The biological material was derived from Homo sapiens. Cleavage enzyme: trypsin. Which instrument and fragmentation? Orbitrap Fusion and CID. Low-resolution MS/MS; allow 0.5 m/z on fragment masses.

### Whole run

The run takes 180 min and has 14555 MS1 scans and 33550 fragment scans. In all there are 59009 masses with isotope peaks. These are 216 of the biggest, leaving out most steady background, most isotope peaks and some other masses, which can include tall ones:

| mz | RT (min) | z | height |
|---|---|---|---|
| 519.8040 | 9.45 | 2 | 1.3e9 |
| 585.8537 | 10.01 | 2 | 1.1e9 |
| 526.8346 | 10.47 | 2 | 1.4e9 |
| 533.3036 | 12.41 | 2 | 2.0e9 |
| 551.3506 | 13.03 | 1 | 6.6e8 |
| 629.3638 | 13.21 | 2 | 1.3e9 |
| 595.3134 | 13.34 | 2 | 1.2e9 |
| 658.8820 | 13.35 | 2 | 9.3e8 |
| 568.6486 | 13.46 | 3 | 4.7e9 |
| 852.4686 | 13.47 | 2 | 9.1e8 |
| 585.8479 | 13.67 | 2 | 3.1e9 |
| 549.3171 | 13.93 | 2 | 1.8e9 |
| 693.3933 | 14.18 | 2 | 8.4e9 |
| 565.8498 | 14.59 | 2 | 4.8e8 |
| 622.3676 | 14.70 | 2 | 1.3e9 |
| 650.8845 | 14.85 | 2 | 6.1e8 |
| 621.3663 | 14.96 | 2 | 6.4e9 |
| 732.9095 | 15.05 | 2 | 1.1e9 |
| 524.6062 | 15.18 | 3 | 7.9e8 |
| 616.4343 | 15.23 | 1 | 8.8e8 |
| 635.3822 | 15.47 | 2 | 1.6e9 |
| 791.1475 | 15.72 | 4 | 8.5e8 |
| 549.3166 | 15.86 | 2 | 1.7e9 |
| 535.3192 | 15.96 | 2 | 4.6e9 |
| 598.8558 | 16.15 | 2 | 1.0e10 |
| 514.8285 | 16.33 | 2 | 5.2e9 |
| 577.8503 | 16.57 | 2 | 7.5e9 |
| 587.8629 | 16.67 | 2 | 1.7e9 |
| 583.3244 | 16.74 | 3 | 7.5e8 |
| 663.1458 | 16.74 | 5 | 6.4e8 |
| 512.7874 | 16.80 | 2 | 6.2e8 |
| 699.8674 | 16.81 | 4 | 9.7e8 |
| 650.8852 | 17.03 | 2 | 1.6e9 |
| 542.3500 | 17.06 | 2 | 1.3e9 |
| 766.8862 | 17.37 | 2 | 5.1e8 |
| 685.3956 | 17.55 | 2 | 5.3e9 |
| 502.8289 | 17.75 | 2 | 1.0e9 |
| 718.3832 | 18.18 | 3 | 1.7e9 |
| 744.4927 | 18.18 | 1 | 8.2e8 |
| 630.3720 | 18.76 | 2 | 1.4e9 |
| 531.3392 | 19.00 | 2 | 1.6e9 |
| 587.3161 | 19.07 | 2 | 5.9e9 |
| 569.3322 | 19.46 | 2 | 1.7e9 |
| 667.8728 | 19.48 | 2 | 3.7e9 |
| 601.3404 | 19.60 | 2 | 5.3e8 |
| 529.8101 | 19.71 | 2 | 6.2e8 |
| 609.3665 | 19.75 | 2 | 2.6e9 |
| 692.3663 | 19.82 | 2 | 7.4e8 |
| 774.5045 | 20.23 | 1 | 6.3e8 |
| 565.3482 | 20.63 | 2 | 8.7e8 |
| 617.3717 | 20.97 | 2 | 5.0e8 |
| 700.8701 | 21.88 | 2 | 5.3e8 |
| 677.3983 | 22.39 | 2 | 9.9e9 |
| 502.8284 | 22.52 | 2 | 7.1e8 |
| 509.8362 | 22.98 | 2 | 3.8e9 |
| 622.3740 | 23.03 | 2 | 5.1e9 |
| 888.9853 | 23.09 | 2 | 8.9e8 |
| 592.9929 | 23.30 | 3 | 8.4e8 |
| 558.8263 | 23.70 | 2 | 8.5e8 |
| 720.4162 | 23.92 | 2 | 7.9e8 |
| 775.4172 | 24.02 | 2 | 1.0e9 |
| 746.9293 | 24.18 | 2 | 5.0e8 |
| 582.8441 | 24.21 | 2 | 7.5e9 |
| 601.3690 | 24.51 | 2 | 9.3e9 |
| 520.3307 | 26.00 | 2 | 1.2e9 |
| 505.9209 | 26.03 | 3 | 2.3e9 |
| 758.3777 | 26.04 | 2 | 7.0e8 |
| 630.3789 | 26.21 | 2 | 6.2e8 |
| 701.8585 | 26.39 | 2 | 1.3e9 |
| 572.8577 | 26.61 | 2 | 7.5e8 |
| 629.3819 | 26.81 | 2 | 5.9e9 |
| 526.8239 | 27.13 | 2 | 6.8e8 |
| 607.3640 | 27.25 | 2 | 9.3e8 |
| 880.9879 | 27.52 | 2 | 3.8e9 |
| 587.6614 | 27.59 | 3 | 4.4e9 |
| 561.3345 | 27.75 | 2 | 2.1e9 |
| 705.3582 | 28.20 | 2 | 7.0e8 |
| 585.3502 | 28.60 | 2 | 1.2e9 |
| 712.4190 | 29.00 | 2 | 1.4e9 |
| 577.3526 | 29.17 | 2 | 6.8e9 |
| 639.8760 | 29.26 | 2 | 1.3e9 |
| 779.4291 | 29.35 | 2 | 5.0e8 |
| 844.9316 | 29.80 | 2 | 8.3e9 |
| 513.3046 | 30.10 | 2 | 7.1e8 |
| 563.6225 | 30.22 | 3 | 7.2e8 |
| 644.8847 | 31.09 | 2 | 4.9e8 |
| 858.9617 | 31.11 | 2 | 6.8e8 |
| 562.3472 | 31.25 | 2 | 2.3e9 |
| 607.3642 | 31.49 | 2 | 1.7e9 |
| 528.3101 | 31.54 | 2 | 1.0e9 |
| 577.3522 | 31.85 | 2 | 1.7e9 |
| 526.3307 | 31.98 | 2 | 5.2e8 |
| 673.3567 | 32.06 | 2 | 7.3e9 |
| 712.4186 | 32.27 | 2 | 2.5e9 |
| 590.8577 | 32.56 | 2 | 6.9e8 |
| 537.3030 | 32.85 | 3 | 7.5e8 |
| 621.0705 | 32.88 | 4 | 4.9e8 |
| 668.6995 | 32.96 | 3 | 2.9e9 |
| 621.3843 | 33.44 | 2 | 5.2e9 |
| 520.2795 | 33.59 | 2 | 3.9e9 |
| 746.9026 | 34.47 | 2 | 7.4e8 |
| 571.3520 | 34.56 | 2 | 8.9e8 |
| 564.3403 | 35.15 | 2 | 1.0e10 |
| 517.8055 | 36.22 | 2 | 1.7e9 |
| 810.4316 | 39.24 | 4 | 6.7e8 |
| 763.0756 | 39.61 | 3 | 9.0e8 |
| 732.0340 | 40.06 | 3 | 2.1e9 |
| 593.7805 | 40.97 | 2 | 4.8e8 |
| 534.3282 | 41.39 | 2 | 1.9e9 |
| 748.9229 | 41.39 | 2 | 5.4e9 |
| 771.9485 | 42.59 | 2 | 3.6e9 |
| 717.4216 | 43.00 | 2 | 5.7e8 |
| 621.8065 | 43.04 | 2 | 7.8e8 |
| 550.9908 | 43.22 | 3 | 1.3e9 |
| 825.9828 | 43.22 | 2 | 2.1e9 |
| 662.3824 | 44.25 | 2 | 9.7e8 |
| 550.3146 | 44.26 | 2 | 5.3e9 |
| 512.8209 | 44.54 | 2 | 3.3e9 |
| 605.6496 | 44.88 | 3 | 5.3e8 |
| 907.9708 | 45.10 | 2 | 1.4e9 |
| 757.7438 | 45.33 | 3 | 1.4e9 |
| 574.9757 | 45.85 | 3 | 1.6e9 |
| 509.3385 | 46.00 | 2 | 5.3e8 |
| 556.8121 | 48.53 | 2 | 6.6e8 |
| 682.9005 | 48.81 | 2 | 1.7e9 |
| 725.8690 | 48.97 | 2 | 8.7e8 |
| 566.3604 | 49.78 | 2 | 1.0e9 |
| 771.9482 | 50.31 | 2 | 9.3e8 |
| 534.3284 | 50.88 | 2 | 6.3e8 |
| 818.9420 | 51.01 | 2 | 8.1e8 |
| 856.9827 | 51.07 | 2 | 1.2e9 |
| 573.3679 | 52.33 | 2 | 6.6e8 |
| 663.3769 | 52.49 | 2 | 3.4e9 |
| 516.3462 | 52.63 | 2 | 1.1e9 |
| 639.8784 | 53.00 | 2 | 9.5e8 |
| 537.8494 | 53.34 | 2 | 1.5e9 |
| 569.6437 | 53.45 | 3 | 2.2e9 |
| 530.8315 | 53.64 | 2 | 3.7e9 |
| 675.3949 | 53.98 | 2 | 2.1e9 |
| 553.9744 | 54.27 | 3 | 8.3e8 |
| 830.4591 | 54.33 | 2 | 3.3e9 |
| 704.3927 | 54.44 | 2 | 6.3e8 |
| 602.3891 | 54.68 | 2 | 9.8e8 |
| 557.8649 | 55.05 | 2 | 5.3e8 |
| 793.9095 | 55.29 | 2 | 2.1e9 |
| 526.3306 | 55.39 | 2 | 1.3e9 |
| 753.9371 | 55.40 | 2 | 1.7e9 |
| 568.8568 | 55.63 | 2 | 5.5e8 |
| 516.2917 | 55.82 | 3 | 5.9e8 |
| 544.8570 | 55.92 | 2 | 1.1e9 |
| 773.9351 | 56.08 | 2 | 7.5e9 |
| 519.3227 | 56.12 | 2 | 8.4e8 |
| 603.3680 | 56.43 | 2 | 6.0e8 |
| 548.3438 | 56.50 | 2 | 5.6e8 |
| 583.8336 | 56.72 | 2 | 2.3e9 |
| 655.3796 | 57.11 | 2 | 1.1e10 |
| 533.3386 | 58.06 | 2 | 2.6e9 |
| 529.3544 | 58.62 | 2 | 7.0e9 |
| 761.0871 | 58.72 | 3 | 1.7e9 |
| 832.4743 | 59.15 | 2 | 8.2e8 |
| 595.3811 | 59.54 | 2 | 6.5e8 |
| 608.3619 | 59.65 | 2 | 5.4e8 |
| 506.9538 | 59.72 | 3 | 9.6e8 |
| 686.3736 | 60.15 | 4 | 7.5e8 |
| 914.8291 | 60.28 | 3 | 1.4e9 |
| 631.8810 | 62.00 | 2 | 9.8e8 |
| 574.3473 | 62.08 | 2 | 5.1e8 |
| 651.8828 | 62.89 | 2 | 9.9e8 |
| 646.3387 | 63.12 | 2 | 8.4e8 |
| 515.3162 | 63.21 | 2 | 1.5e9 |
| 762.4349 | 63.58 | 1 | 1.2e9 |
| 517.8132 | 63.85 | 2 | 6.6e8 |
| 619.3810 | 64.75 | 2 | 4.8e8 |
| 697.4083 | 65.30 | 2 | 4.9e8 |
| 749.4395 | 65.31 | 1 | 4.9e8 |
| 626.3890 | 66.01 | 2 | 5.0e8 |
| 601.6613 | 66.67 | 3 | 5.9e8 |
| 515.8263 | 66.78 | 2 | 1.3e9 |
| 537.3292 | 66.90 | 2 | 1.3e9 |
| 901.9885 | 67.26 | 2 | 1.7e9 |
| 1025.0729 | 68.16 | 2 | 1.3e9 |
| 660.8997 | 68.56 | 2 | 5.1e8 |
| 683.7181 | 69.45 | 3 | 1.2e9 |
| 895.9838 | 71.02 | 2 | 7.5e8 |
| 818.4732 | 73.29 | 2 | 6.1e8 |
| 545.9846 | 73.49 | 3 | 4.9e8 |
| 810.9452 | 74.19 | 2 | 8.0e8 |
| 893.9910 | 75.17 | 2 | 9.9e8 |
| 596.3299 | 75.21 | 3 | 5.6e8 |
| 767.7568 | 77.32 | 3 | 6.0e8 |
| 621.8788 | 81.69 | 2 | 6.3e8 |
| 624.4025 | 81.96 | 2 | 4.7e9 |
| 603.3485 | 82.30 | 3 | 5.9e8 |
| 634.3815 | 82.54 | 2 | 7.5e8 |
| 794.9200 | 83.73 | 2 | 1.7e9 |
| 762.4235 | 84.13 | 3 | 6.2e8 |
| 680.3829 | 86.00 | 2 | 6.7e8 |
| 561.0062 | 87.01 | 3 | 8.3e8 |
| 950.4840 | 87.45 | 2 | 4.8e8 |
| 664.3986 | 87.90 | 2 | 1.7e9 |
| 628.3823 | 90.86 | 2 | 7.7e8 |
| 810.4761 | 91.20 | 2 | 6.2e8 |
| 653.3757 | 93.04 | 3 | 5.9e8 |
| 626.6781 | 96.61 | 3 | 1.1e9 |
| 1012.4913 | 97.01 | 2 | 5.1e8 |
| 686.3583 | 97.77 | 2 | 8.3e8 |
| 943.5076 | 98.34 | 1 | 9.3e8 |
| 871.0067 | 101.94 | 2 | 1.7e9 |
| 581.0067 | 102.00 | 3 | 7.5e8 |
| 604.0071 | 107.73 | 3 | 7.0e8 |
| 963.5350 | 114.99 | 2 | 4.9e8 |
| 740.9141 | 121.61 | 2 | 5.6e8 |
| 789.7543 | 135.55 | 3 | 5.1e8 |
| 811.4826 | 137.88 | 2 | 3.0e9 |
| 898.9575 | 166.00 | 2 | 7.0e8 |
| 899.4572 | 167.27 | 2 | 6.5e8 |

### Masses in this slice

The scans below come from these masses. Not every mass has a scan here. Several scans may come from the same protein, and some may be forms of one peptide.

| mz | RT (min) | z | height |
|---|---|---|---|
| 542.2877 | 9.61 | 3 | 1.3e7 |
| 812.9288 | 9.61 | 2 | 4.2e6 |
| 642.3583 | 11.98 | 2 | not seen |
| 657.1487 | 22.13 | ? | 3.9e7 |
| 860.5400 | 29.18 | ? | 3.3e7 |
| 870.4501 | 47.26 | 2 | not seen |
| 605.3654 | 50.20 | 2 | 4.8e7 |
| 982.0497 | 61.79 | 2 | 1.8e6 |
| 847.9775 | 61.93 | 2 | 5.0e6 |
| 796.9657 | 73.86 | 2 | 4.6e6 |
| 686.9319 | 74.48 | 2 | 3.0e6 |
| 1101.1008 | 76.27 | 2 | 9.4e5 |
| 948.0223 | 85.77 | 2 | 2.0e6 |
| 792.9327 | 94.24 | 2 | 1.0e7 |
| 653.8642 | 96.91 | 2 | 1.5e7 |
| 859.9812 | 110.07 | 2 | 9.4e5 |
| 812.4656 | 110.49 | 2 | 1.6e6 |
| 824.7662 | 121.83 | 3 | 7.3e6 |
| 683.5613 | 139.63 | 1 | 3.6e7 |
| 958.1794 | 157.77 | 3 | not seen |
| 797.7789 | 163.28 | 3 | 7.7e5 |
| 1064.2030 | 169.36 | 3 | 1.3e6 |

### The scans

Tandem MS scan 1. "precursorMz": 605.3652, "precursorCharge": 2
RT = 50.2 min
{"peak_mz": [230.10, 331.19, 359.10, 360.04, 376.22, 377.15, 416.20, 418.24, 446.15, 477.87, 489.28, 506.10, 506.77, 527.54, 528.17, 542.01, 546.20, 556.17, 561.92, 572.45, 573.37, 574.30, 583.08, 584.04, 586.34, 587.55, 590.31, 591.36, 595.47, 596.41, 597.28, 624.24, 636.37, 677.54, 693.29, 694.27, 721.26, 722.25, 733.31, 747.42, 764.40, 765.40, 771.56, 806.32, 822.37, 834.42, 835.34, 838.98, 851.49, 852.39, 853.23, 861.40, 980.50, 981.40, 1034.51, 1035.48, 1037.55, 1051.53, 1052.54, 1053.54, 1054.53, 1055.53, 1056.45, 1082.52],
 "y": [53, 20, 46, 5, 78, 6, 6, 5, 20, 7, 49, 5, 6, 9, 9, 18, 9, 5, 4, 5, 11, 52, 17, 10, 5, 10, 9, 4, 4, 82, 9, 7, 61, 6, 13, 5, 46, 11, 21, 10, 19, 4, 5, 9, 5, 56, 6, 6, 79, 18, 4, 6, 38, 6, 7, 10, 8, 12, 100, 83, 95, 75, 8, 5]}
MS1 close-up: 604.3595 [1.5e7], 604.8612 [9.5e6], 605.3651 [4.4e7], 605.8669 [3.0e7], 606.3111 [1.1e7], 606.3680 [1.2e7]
Labelled peaks:
376.22 y1
377.15 y1 isotope
489.28 y2
556.17 b4-18
574.30 b4
596.41 precursor-18^2+
636.37 y3
693.29 a5
721.26 b5
722.25 b5 isotope
747.42 y4-18
822.37 y5
834.42 b6
835.34 b6 isotope
Best hit: [+229.1629]-GTGEFIK[+229.1629] - near certain, 99%

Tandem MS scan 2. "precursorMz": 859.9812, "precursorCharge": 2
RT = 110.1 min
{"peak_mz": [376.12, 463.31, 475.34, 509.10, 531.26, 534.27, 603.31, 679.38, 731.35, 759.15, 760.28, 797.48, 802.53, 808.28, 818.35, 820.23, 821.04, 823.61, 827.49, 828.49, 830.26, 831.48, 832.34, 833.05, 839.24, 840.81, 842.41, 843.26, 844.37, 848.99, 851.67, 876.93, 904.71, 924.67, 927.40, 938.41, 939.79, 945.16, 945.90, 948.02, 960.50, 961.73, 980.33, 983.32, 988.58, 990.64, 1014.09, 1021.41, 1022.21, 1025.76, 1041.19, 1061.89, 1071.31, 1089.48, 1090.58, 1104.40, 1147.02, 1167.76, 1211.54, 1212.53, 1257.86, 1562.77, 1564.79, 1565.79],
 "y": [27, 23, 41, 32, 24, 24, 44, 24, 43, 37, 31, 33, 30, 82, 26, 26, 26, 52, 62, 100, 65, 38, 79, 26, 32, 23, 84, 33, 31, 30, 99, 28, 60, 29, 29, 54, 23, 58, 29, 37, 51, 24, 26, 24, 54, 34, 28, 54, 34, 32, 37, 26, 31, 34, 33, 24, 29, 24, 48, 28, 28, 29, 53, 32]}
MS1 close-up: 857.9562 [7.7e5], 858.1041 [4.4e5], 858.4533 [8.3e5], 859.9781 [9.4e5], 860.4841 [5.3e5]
Labelled peaks:
376.12 y1
463.31 y2
531.26 b2
534.27 y3
759.15 b4
830.26 b5
851.67 precursor-17^2+
960.50 y7
1089.48 y8
Best hit: [+229.1629]-DWVEALNQASK[+229.1629] - very likely, 90%

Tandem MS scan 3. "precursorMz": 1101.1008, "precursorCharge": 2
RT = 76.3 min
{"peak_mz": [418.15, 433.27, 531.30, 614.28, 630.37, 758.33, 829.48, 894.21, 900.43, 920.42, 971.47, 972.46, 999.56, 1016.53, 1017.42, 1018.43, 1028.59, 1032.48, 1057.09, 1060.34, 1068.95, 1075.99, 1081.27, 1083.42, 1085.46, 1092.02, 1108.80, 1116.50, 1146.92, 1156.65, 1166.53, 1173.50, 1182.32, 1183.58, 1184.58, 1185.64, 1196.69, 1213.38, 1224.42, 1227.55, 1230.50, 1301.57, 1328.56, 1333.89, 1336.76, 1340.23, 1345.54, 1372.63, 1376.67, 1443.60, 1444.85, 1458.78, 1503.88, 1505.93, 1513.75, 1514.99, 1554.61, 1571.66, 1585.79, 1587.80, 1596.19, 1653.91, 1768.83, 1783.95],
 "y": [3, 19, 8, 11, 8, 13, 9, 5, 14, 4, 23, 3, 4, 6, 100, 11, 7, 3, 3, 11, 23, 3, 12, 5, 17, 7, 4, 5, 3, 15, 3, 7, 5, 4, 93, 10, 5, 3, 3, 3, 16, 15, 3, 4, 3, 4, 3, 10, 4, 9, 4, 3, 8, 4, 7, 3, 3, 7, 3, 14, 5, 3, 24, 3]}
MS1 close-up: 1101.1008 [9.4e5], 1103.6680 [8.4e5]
Labelled peaks:
418.15 b2
433.27 y2
630.37 b4
758.33 b5
829.48 b6
900.43 b7
920.42 y8
971.47 b8
972.46 b8 isotope
1017.42 y9
1018.43 y9 isotope
1028.59 b9
1085.46 b10
1092.02 precursor-18^2+
1116.50 y10
1166.53 b11-18
1173.50 y11
1184.58 b11
1185.64 b11 isotope
1230.50 y12
1301.57 y13
1372.63 y14
1443.60 y15
1554.61 y16-17
1571.66 y16
1653.91 b17
1768.83 b18
1783.95 y18
Best hit: [+229.1629]-TSIVQAAAGGVPGGGSNN[+0.9840]GK[+229.1629] - near certain, 98%

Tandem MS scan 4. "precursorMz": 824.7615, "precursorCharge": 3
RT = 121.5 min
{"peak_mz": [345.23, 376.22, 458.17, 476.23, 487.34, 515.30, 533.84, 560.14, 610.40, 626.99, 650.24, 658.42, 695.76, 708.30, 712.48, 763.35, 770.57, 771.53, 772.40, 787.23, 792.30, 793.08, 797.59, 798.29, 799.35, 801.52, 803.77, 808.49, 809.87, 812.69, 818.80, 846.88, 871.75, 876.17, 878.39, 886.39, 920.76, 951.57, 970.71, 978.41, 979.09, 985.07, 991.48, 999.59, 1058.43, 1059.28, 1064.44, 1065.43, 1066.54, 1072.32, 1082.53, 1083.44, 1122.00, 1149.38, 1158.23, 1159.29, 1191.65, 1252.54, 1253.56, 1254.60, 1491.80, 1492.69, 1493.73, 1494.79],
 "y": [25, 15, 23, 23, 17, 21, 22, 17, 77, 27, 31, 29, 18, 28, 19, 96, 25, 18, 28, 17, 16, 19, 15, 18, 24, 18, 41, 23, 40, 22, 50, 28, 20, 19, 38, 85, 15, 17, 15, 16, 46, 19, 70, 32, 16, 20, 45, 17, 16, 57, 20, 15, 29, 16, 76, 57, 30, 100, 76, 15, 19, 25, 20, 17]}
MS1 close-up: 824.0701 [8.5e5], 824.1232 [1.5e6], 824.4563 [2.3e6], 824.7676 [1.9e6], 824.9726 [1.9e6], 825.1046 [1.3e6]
Labelled peaks:
345.23 b1
610.40 b11^2+
695.76 y12^2+
712.48 b6
818.80 precursor-18^3+
951.57 b9-18
978.41 b17^2+ or y19-18^2+
1064.44 y21^2+
1082.53 b10
1083.44 b10 isotope
Best hit: [+229.1629]-DPGAAAGLSLHPTYFN[+0.9840]LAEAAR - long shot, 30%; else other - likely, 70%

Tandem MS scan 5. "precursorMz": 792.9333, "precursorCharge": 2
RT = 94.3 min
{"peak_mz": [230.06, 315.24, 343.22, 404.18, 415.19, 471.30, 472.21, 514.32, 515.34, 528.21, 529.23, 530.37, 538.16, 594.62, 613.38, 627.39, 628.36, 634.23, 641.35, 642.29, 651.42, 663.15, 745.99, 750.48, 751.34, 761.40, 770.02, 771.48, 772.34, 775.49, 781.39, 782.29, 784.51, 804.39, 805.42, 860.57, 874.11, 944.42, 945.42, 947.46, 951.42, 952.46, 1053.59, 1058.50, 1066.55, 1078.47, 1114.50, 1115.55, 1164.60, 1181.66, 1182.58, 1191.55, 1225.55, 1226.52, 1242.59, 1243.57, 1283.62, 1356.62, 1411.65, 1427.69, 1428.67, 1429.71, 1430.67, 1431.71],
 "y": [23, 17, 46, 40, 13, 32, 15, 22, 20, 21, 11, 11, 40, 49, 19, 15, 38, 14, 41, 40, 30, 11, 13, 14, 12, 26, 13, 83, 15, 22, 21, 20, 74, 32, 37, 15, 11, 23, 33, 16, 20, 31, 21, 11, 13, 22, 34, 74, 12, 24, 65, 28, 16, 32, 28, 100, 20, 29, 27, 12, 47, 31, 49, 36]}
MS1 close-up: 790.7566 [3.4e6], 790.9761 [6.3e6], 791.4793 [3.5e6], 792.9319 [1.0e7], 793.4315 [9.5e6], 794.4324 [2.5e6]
Labelled peaks:
315.24 a1
343.22 b1
404.18 y3
471.30 b2
528.21 b3
613.38 a4
634.23 y5
641.35 b4
781.39 y6
804.39 b5
944.42 y7
951.42 b6
1114.50 y9
1164.60 b8-17
1181.66 b8
1225.55 y10-17
1242.59 y10
Best hit: [+229.1629]-IQGLYFTETQR - near certain, 99%

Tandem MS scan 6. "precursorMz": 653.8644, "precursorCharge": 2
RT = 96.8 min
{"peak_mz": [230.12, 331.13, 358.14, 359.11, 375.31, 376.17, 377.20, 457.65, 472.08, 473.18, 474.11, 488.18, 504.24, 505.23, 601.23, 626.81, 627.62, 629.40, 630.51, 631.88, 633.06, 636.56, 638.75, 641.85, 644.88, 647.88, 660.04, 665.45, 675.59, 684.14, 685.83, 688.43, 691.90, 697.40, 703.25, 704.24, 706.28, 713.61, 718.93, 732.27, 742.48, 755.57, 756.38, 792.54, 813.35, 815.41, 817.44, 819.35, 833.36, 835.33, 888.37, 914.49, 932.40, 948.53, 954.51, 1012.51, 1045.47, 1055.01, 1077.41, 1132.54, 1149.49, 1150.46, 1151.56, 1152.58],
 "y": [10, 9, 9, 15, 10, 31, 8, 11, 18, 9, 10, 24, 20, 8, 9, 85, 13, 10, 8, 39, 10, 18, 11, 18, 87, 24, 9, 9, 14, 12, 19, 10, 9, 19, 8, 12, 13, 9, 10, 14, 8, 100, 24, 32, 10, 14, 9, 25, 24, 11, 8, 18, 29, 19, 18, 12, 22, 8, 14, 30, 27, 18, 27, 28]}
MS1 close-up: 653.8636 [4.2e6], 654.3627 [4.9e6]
Labelled peaks:
331.13 a1
358.14 y3-17
359.11 b1
375.31 y3
474.11 y4
488.18 b2
601.23 b3
644.88 precursor-18^2+
706.28 y6
732.27 b4
815.41 b5-18
819.35 y7
833.36 b5
914.49 b6-18
932.40 b6
948.53 y8
1045.47 b7
1132.54 b8
Best hit: [+229.1629]-EELMTVLSR - near certain, 99%

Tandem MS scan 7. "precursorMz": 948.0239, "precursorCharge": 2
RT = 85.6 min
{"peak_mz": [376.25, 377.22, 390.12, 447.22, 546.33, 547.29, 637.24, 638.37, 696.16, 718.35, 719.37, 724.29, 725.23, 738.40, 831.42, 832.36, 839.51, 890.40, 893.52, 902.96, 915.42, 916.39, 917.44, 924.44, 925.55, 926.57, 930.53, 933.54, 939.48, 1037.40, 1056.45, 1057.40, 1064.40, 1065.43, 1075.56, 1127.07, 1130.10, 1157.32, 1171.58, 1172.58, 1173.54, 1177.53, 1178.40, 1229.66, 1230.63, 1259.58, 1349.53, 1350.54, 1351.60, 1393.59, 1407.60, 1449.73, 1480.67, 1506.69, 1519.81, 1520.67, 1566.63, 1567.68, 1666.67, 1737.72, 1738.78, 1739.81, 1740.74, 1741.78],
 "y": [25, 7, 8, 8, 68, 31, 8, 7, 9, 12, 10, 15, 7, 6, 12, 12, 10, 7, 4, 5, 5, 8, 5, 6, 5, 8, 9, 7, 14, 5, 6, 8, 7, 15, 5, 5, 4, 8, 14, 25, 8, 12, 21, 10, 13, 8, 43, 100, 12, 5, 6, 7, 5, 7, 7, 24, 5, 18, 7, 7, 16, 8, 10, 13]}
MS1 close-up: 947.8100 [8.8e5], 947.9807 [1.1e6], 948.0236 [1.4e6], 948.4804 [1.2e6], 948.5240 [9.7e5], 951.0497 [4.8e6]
Labelled peaks:
376.25 y1
377.22 y1 isotope
447.22 y2
738.40 y4
839.51 y5
915.42 a7
1056.45 b8
1172.58 y8
1173.54 y8 isotope
1229.66 y9
1519.81 b12
1566.63 y12
Best hit: [+229.1629]-VSSYGGYLTYQAK[+229.1629] - very likely, 90%

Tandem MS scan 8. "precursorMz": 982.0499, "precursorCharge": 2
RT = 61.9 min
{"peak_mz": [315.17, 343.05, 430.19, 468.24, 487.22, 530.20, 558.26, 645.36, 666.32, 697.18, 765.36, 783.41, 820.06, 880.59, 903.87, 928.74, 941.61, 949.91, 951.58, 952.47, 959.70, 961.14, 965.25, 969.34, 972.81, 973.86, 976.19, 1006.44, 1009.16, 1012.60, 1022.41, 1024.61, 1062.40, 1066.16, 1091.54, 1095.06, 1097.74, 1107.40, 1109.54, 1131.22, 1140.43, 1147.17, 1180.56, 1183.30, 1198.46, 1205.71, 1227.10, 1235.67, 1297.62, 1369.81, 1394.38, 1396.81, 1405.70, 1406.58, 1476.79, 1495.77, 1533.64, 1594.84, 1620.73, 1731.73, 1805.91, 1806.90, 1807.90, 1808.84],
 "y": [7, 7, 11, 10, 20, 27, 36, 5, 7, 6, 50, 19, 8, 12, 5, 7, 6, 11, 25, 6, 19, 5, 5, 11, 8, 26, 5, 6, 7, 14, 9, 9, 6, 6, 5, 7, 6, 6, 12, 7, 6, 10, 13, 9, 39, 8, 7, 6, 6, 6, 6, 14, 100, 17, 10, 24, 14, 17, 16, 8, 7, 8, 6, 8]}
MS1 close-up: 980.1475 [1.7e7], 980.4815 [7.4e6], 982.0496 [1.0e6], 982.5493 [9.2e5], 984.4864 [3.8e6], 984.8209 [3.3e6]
Labelled peaks:
315.17 a1
343.05 b1
430.19 b2
468.24 y4
487.22 b3
530.20 a4
558.26 b4
666.32 y6
765.36 y7 or b6-18
783.41 b6
880.59 y8
941.61 b8
951.58 y9
952.47 y9 isotope
1012.60 b9
1022.41 y10
1091.54 y11-18
1109.54 y11
1180.56 y12
1198.46 b11
1297.62 b12
1396.81 b13
1405.70 y14
1406.58 y14 isotope
1476.79 y15
1495.77 b14
1533.64 y16
1594.84 b15
1620.73 y17
Best hit: [+229.1629]-LSGAPQASAADVVVVHGR - near certain, 99%

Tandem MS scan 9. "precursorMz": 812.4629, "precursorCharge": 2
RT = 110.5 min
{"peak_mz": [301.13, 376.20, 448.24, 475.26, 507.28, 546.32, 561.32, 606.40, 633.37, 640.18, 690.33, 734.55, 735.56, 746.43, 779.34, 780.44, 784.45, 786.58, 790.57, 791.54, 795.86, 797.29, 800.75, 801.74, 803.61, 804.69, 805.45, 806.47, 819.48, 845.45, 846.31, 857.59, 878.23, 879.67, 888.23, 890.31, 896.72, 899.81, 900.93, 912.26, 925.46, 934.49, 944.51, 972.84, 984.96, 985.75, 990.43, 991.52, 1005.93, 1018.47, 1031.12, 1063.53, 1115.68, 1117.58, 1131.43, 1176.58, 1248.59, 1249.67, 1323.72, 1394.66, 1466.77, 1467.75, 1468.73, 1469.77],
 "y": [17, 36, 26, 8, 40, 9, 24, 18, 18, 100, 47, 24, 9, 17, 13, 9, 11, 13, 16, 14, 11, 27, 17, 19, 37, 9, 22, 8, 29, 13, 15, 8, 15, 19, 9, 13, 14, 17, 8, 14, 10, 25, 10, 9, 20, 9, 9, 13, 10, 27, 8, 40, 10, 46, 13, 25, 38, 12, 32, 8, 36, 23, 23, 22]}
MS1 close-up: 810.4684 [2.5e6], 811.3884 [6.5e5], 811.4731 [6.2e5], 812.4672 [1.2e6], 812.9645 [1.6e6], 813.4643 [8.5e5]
Labelled peaks:
301.13 b1
376.20 y1
448.24 b2
507.28 y2
561.32 b3
606.40 y3
690.33 b4
734.55 y4
735.56 y4 isotope
803.61 precursor-18^2+
805.45 y5
806.47 y5 isotope
819.48 b5
890.31 b6
934.49 y6
1018.47 b7
1063.53 y7
1117.58 b8
1176.58 y8
1248.59 b9
1249.67 b9 isotope
1323.72 y9
Best hit: [+229.1629]-AFLEEAQVMK[+229.1629] - near certain, 99%

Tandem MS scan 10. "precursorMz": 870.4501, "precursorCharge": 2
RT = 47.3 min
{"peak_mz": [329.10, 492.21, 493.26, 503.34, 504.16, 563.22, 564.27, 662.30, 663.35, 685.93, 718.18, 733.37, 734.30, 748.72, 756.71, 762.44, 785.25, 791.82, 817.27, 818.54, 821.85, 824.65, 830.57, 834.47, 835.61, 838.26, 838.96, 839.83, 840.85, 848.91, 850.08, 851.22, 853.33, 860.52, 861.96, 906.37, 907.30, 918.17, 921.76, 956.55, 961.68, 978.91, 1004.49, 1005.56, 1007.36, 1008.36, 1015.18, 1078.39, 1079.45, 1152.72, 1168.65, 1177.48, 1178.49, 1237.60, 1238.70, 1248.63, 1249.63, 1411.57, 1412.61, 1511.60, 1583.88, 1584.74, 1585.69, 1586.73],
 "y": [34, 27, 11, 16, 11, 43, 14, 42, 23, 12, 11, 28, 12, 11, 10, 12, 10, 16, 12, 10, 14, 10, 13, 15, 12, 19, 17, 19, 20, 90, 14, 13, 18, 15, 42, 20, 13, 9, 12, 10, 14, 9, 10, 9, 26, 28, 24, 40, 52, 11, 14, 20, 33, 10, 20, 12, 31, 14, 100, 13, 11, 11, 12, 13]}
Labelled peaks:
329.10 b1
492.21 b2
493.26 b2 isotope
563.22 b3
564.27 b3 isotope
662.30 b4
663.35 b4 isotope
718.18 y6
733.37 b5
734.30 b5 isotope
834.47 b6
906.37 y8
907.30 y8 isotope
1004.49 b8-18
1007.36 y9
1078.39 y10
1177.48 y11
1237.60 b10
1248.63 y12
1411.57 y13
Best hit: [+229.1629]-VYAVATSTNTPC[+57.0215]AR - near certain, 99%

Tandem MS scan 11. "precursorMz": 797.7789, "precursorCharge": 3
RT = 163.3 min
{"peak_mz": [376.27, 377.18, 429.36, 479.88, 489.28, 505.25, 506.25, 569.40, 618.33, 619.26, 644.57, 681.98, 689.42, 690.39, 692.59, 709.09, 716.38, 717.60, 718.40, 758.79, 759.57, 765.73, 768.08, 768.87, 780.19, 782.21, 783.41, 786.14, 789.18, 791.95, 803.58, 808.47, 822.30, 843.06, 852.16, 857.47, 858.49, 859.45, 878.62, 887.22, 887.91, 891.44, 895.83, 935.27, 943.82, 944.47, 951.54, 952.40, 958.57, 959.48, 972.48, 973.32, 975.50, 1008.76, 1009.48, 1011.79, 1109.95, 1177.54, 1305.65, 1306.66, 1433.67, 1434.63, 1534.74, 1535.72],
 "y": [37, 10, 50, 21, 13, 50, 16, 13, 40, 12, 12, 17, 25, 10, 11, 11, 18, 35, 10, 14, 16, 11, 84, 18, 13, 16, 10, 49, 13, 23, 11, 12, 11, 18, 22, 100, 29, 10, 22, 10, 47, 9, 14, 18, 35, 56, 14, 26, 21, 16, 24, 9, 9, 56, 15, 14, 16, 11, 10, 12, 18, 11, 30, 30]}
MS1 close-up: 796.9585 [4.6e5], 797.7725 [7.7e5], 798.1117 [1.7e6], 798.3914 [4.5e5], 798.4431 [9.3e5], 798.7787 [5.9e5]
Labelled peaks:
376.27 y1
377.18 y1 isotope
429.36 y6^2+
479.88 y7^2+
505.25 y2
506.25 y2 isotope
569.40 b3
618.33 y3
619.26 y3 isotope
689.42 y4
690.39 y4 isotope
716.38 b4
803.58 b5
857.47 y6
858.49 y6 isotope
887.22 b16^2+
943.82 b17^2+
958.57 y7
975.50 b7
Best hit: [+229.1629]-LLLFSDGNSQGATPAAIEK[+229.1629] at M+1 - very likely, 90%; else [+229.1629]-SLLTGRTRM[+15.9949]TADGAPELK[+229.1629] - long shot, 5%

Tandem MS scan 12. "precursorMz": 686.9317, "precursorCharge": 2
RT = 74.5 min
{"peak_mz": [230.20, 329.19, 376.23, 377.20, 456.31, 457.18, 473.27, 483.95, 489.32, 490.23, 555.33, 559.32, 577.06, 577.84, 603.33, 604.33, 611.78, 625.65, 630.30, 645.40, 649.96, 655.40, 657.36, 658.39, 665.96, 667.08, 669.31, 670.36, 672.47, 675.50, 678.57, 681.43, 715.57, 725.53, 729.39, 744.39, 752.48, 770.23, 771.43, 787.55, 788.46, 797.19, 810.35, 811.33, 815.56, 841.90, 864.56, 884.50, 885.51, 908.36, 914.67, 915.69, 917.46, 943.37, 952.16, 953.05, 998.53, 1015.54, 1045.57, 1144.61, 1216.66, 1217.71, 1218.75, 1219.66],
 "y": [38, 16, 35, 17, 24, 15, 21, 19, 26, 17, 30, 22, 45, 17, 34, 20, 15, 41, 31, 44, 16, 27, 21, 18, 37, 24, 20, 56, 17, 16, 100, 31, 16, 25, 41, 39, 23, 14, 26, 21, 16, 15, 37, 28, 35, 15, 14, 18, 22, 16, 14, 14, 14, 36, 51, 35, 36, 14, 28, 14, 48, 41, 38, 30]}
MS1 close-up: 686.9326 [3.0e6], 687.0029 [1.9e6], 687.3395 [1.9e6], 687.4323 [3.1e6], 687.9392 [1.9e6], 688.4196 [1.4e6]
Labelled peaks:
329.19 b1
376.23 y1
473.27 y2-17
603.33 y3
657.36 b4
752.48 b5-18
787.55 y5
Best hit: [+229.1629]-VQEALLNK[+229.1629] - likely, 75%; else [+229.1629]-VQAENLLK[+229.1629] - long shot, 10%

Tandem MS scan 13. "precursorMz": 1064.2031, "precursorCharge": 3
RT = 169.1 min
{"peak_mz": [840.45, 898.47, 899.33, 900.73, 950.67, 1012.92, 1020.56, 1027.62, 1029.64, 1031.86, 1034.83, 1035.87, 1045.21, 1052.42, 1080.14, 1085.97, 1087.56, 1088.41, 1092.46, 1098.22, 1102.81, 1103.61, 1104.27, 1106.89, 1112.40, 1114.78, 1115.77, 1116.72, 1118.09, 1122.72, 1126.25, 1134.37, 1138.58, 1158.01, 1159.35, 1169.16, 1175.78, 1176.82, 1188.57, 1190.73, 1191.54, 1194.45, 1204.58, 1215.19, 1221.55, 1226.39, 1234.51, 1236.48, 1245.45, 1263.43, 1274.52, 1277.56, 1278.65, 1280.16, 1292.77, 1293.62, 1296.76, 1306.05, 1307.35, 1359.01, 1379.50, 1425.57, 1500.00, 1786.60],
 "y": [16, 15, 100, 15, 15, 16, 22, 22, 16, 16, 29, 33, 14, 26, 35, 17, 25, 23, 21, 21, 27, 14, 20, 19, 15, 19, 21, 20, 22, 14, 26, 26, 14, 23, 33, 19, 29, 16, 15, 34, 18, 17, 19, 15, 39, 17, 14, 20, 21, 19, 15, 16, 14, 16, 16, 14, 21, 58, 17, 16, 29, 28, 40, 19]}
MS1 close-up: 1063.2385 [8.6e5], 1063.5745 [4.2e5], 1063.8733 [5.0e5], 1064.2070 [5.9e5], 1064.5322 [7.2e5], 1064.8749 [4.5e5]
Labelled peaks:
1034.83 y16^2+
1204.58 b9-17
1215.19 b20-18^2+
1221.55 b9
1292.77 b10
1293.62 b10 isotope
1296.76 b21-18^2+
1306.05 b21^2+
1379.50 b22^2+
1500.00 y10
Best hit: [+229.1629]-TGC[+57.0215]IPSNYVAPVDSIQAEEWYFGK[+229.1629] at M+1 - long shot, 20%; else [+229.1629]-ADISSWFMEAIEYIDAVK[+229.1629]DC[+57.0215]RGR - long shot, 10%; else other - likely, 70%

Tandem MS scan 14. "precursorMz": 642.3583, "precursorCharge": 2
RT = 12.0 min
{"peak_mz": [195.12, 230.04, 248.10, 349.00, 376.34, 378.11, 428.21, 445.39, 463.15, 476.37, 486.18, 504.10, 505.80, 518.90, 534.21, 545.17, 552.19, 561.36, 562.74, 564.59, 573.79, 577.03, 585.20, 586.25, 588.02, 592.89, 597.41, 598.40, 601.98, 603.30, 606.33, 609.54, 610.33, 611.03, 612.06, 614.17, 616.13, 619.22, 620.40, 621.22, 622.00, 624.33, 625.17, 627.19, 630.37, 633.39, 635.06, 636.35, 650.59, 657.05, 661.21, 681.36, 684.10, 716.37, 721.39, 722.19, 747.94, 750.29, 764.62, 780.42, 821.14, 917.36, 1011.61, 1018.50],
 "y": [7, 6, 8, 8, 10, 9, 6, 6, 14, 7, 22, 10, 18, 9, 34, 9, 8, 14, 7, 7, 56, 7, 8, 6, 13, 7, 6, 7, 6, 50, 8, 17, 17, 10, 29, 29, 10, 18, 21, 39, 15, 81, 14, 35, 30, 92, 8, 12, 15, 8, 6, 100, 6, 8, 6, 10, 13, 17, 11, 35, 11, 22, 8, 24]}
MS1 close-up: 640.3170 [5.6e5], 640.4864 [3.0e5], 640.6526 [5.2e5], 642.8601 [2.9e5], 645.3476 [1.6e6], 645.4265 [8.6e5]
Labelled peaks:
195.12 b2
248.10 b3-18
349.00 b4-18
376.34 y1
463.15 y2
486.18 b5-18
504.10 b5
534.21 y3
545.17 y8^2+
573.79 y9^2+
585.20 b6-18
603.30 b6
633.39 precursor-18^2+
681.36 y4
750.29 b7
780.42 y5
917.36 y6
1018.50 y7
Best hit: HGATHVFASK[+229.1629] - near certain, 99%

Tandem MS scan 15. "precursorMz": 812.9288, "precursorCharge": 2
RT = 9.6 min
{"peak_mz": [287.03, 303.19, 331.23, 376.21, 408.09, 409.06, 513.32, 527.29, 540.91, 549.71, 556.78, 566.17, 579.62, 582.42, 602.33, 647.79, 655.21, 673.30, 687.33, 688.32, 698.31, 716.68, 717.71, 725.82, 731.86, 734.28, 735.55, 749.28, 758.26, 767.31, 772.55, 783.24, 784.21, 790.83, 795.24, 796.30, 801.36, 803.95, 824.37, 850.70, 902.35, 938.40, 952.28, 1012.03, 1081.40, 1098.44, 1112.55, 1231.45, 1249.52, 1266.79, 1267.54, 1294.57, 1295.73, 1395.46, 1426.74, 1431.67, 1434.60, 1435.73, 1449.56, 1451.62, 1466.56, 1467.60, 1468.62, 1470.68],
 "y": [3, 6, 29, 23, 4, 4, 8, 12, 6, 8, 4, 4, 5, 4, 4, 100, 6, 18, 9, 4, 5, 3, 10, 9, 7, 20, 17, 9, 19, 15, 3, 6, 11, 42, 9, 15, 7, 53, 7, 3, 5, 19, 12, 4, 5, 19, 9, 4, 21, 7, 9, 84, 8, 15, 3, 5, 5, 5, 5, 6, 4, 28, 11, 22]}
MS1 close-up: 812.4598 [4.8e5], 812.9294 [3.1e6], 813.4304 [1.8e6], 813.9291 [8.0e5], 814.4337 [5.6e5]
Labelled peaks:
303.19 a1
331.23 b1
376.21 y1
513.32 y2
527.29 b3
549.71 y6^2+
647.79 y8^2+
655.21 y3-18
673.30 y3
687.33 b4
688.32 b4 isotope
801.36 y4
803.95 precursor-18^2+
824.37 b5
938.40 y5
952.28 b6
1081.40 y6-17
1098.44 y6
1112.55 b7
1231.45 b8-18
1249.52 b8
1294.57 y8
1295.73 y8 isotope
Best hit: [+229.1629]-TPVC[+57.0215]HQC[+57.0215]HK[+229.1629] - near certain, 99%

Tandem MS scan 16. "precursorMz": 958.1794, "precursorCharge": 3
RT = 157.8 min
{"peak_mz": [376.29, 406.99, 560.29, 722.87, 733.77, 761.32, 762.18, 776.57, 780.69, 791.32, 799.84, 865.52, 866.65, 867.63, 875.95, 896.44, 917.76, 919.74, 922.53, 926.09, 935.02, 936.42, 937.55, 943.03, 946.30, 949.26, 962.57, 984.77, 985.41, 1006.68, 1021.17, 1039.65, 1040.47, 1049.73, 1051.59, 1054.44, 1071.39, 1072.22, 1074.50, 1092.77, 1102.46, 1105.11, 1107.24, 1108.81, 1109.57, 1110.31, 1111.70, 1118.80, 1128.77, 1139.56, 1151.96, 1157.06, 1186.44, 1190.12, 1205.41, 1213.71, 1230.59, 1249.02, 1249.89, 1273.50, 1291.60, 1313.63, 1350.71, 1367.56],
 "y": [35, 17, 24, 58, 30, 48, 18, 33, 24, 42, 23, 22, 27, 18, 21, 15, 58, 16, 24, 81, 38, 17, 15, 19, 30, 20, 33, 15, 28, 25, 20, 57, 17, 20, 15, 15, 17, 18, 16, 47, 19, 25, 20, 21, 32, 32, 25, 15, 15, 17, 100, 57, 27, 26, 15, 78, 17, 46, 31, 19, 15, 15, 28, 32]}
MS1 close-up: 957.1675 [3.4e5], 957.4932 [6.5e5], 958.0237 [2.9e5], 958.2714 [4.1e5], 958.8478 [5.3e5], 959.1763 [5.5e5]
Labelled peaks:
376.29 y1
560.29 y3
733.77 b11^2+
776.57 y5
791.32 b12^2+
917.76 y15^2+
935.02 b15^2+
1039.65 b7
1040.47 b7 isotope
1092.77 b18^2+
1157.06 b19^2+
1213.71 b20^2+
1249.02 b21^2+
1291.60 y10
Best hit: [+229.1629]-NGQHFIIPQMADSSLDLSELAK[+229.1629] - near certain, 99%

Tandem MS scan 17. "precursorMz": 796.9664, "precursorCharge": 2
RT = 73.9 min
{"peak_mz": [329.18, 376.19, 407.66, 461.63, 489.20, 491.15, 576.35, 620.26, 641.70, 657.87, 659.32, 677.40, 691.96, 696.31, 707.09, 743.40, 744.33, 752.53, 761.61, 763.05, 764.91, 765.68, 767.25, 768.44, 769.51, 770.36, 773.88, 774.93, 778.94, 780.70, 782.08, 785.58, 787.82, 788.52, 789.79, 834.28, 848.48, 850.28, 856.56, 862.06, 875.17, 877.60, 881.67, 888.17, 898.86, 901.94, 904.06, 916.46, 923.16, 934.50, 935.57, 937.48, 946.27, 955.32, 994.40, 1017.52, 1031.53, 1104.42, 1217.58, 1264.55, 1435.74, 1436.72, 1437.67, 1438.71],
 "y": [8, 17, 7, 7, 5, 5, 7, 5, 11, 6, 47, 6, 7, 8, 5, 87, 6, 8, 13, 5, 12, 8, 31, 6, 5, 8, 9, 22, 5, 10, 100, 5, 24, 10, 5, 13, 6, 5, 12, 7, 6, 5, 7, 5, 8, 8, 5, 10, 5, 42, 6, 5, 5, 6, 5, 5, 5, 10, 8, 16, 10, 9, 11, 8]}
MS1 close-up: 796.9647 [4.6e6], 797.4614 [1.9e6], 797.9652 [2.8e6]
Labelled peaks:
329.18 b1
376.19 y1
489.20 y2
576.35 y3
659.32 b4
677.40 y4
787.82 precursor-18^2+
877.60 y6
916.46 b7
934.50 y7
935.57 y7 isotope
1017.52 b8
1031.53 y8-18
1104.42 b9
1217.58 b10
1264.55 y10
Best hit: [+229.1629]-VTNDGSLTSLK[+229.1629] - near certain, 99%

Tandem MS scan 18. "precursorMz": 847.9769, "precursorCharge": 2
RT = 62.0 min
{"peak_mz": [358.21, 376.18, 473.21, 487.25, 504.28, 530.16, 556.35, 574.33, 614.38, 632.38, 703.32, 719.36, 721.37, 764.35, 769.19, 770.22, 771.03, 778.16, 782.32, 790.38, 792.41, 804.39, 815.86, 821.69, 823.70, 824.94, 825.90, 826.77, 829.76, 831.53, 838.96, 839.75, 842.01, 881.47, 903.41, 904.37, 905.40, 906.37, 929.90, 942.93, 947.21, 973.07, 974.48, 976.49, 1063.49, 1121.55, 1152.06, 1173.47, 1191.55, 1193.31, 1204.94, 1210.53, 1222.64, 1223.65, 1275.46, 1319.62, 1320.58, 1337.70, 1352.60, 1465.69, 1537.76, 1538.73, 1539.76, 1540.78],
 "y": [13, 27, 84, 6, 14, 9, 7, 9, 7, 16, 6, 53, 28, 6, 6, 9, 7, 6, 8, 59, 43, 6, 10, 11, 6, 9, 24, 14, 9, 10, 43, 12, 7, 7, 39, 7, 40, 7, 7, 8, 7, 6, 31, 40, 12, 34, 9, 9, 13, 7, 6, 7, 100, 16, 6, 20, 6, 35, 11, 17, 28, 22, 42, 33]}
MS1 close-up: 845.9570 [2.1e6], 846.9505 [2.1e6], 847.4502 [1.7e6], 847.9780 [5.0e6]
Labelled peaks:
358.21 b1
376.18 y1
473.21 b2
487.25 y2-17
504.28 y2
556.35 b3-18
574.33 b3
614.38 y3-18
632.38 y3
703.32 b4-18
719.36 y4
721.37 b4
764.35 a5
790.38 y5
792.41 b5
838.96 precursor-18^2+
903.41 y6
904.37 y6 isotope
905.40 b6
906.37 b6 isotope
974.48 y7
976.49 b7
1063.49 b8
1121.55 y8
1173.47 b9-18
1191.55 b9
1222.64 y9
1223.65 y9 isotope
1319.62 b10
1337.70 y10
Best hit: [+229.1629]-QDTFALASQQK[+229.1629] - near certain, 99%

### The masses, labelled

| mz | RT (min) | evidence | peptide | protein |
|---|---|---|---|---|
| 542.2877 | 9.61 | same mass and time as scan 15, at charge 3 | [+229.1629]-TPVC[+57.0215]HQC[+57.0215]HK[+229.1629] | PDLIM7 |
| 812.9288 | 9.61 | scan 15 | [+229.1629]-TPVC[+57.0215]HQC[+57.0215]HK[+229.1629] | PDLIM7 |
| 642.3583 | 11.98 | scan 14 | HGATHVFASK[+229.1629] | SMARCA5 (or a close relative) |
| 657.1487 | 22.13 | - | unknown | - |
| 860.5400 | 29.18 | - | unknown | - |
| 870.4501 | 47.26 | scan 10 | [+229.1629]-VYAVATSTNTPC[+57.0215]AR | CPSF1 |
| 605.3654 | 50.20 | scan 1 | [+229.1629]-GTGEFIK[+229.1629] | CLCC1 |
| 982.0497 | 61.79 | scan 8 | [+229.1629]-LSGAPQASAADVVVVHGR | ACAA1 |
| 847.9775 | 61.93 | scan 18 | [+229.1629]-QDTFALASQQK[+229.1629] | ACAA1 |
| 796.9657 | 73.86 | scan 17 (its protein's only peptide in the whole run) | [+229.1629]-VTNDGSLTSLK[+229.1629] | PTPRB (rests on one peptide) |
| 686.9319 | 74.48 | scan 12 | [+229.1629]-VQEALLNK[+229.1629] (uncertain) | ADGRF5, if the peptide is right |
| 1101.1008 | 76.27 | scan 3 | [+229.1629]-TSIVQAAAGGVPGGGSNN[+0.9840]GK[+229.1629] | PDLIM7 |
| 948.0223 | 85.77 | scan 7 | [+229.1629]-VSSYGGYLTYQAK[+229.1629] | LAMA3 |
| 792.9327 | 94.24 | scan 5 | [+229.1629]-IQGLYFTETQR | LAMA3 |
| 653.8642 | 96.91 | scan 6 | [+229.1629]-EELMTVLSR | LAMA3 |
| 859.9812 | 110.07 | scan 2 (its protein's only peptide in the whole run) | [+229.1629]-DWVEALNQASK[+229.1629] | PLEKHA2 (rests on one peptide) |
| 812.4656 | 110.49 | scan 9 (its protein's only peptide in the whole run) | [+229.1629]-AFLEEAQVMK[+229.1629] | FGR (rests on one peptide) |
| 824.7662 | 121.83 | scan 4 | [+229.1629]-DPGAAAGLSLHPTYFN[+0.9840]LAEAAR (only a guess) | LAMA3, if the peptide is right |
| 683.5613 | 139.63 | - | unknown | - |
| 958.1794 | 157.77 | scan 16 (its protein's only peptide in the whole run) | [+229.1629]-NGQHFIIPQMADSSLDLSELAK[+229.1629] | GIT2 (rests on one peptide) |
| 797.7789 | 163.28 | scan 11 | [+229.1629]-LLLFSDGNSQGATPAAIEK[+229.1629] at M+1 | COL6A1 |
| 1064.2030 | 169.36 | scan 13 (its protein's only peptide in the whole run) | [+229.1629]-TGC[+57.0215]IPSNYVAPVDSIQAEEWYFGK[+229.1629] at M+1 (only a guess) | FGR, if the peptide is right (rests on one peptide) |

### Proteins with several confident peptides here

- Scans 3 and 15: 2 peptides of PDZ and LIM domain protein 7 (PDLIM7, Q9NR12). These scans cover residues 259-287 of its 457 residues.
- Scans 5, 6 and 7: 3 peptides of Laminin subunit alpha-3 (LAMA3, Q16787). These scans cover residues 1529-1541, 1604-1612 and 1618-1628 of its 3333 residues. Scan 4 may belong here too.
- Scans 8 and 18: 2 peptides of 3-ketoacyl-CoA thiolase, peroxisomal (ACAA1, P09110). These scans cover residues 27-44 and 199-209 of its 424 residues.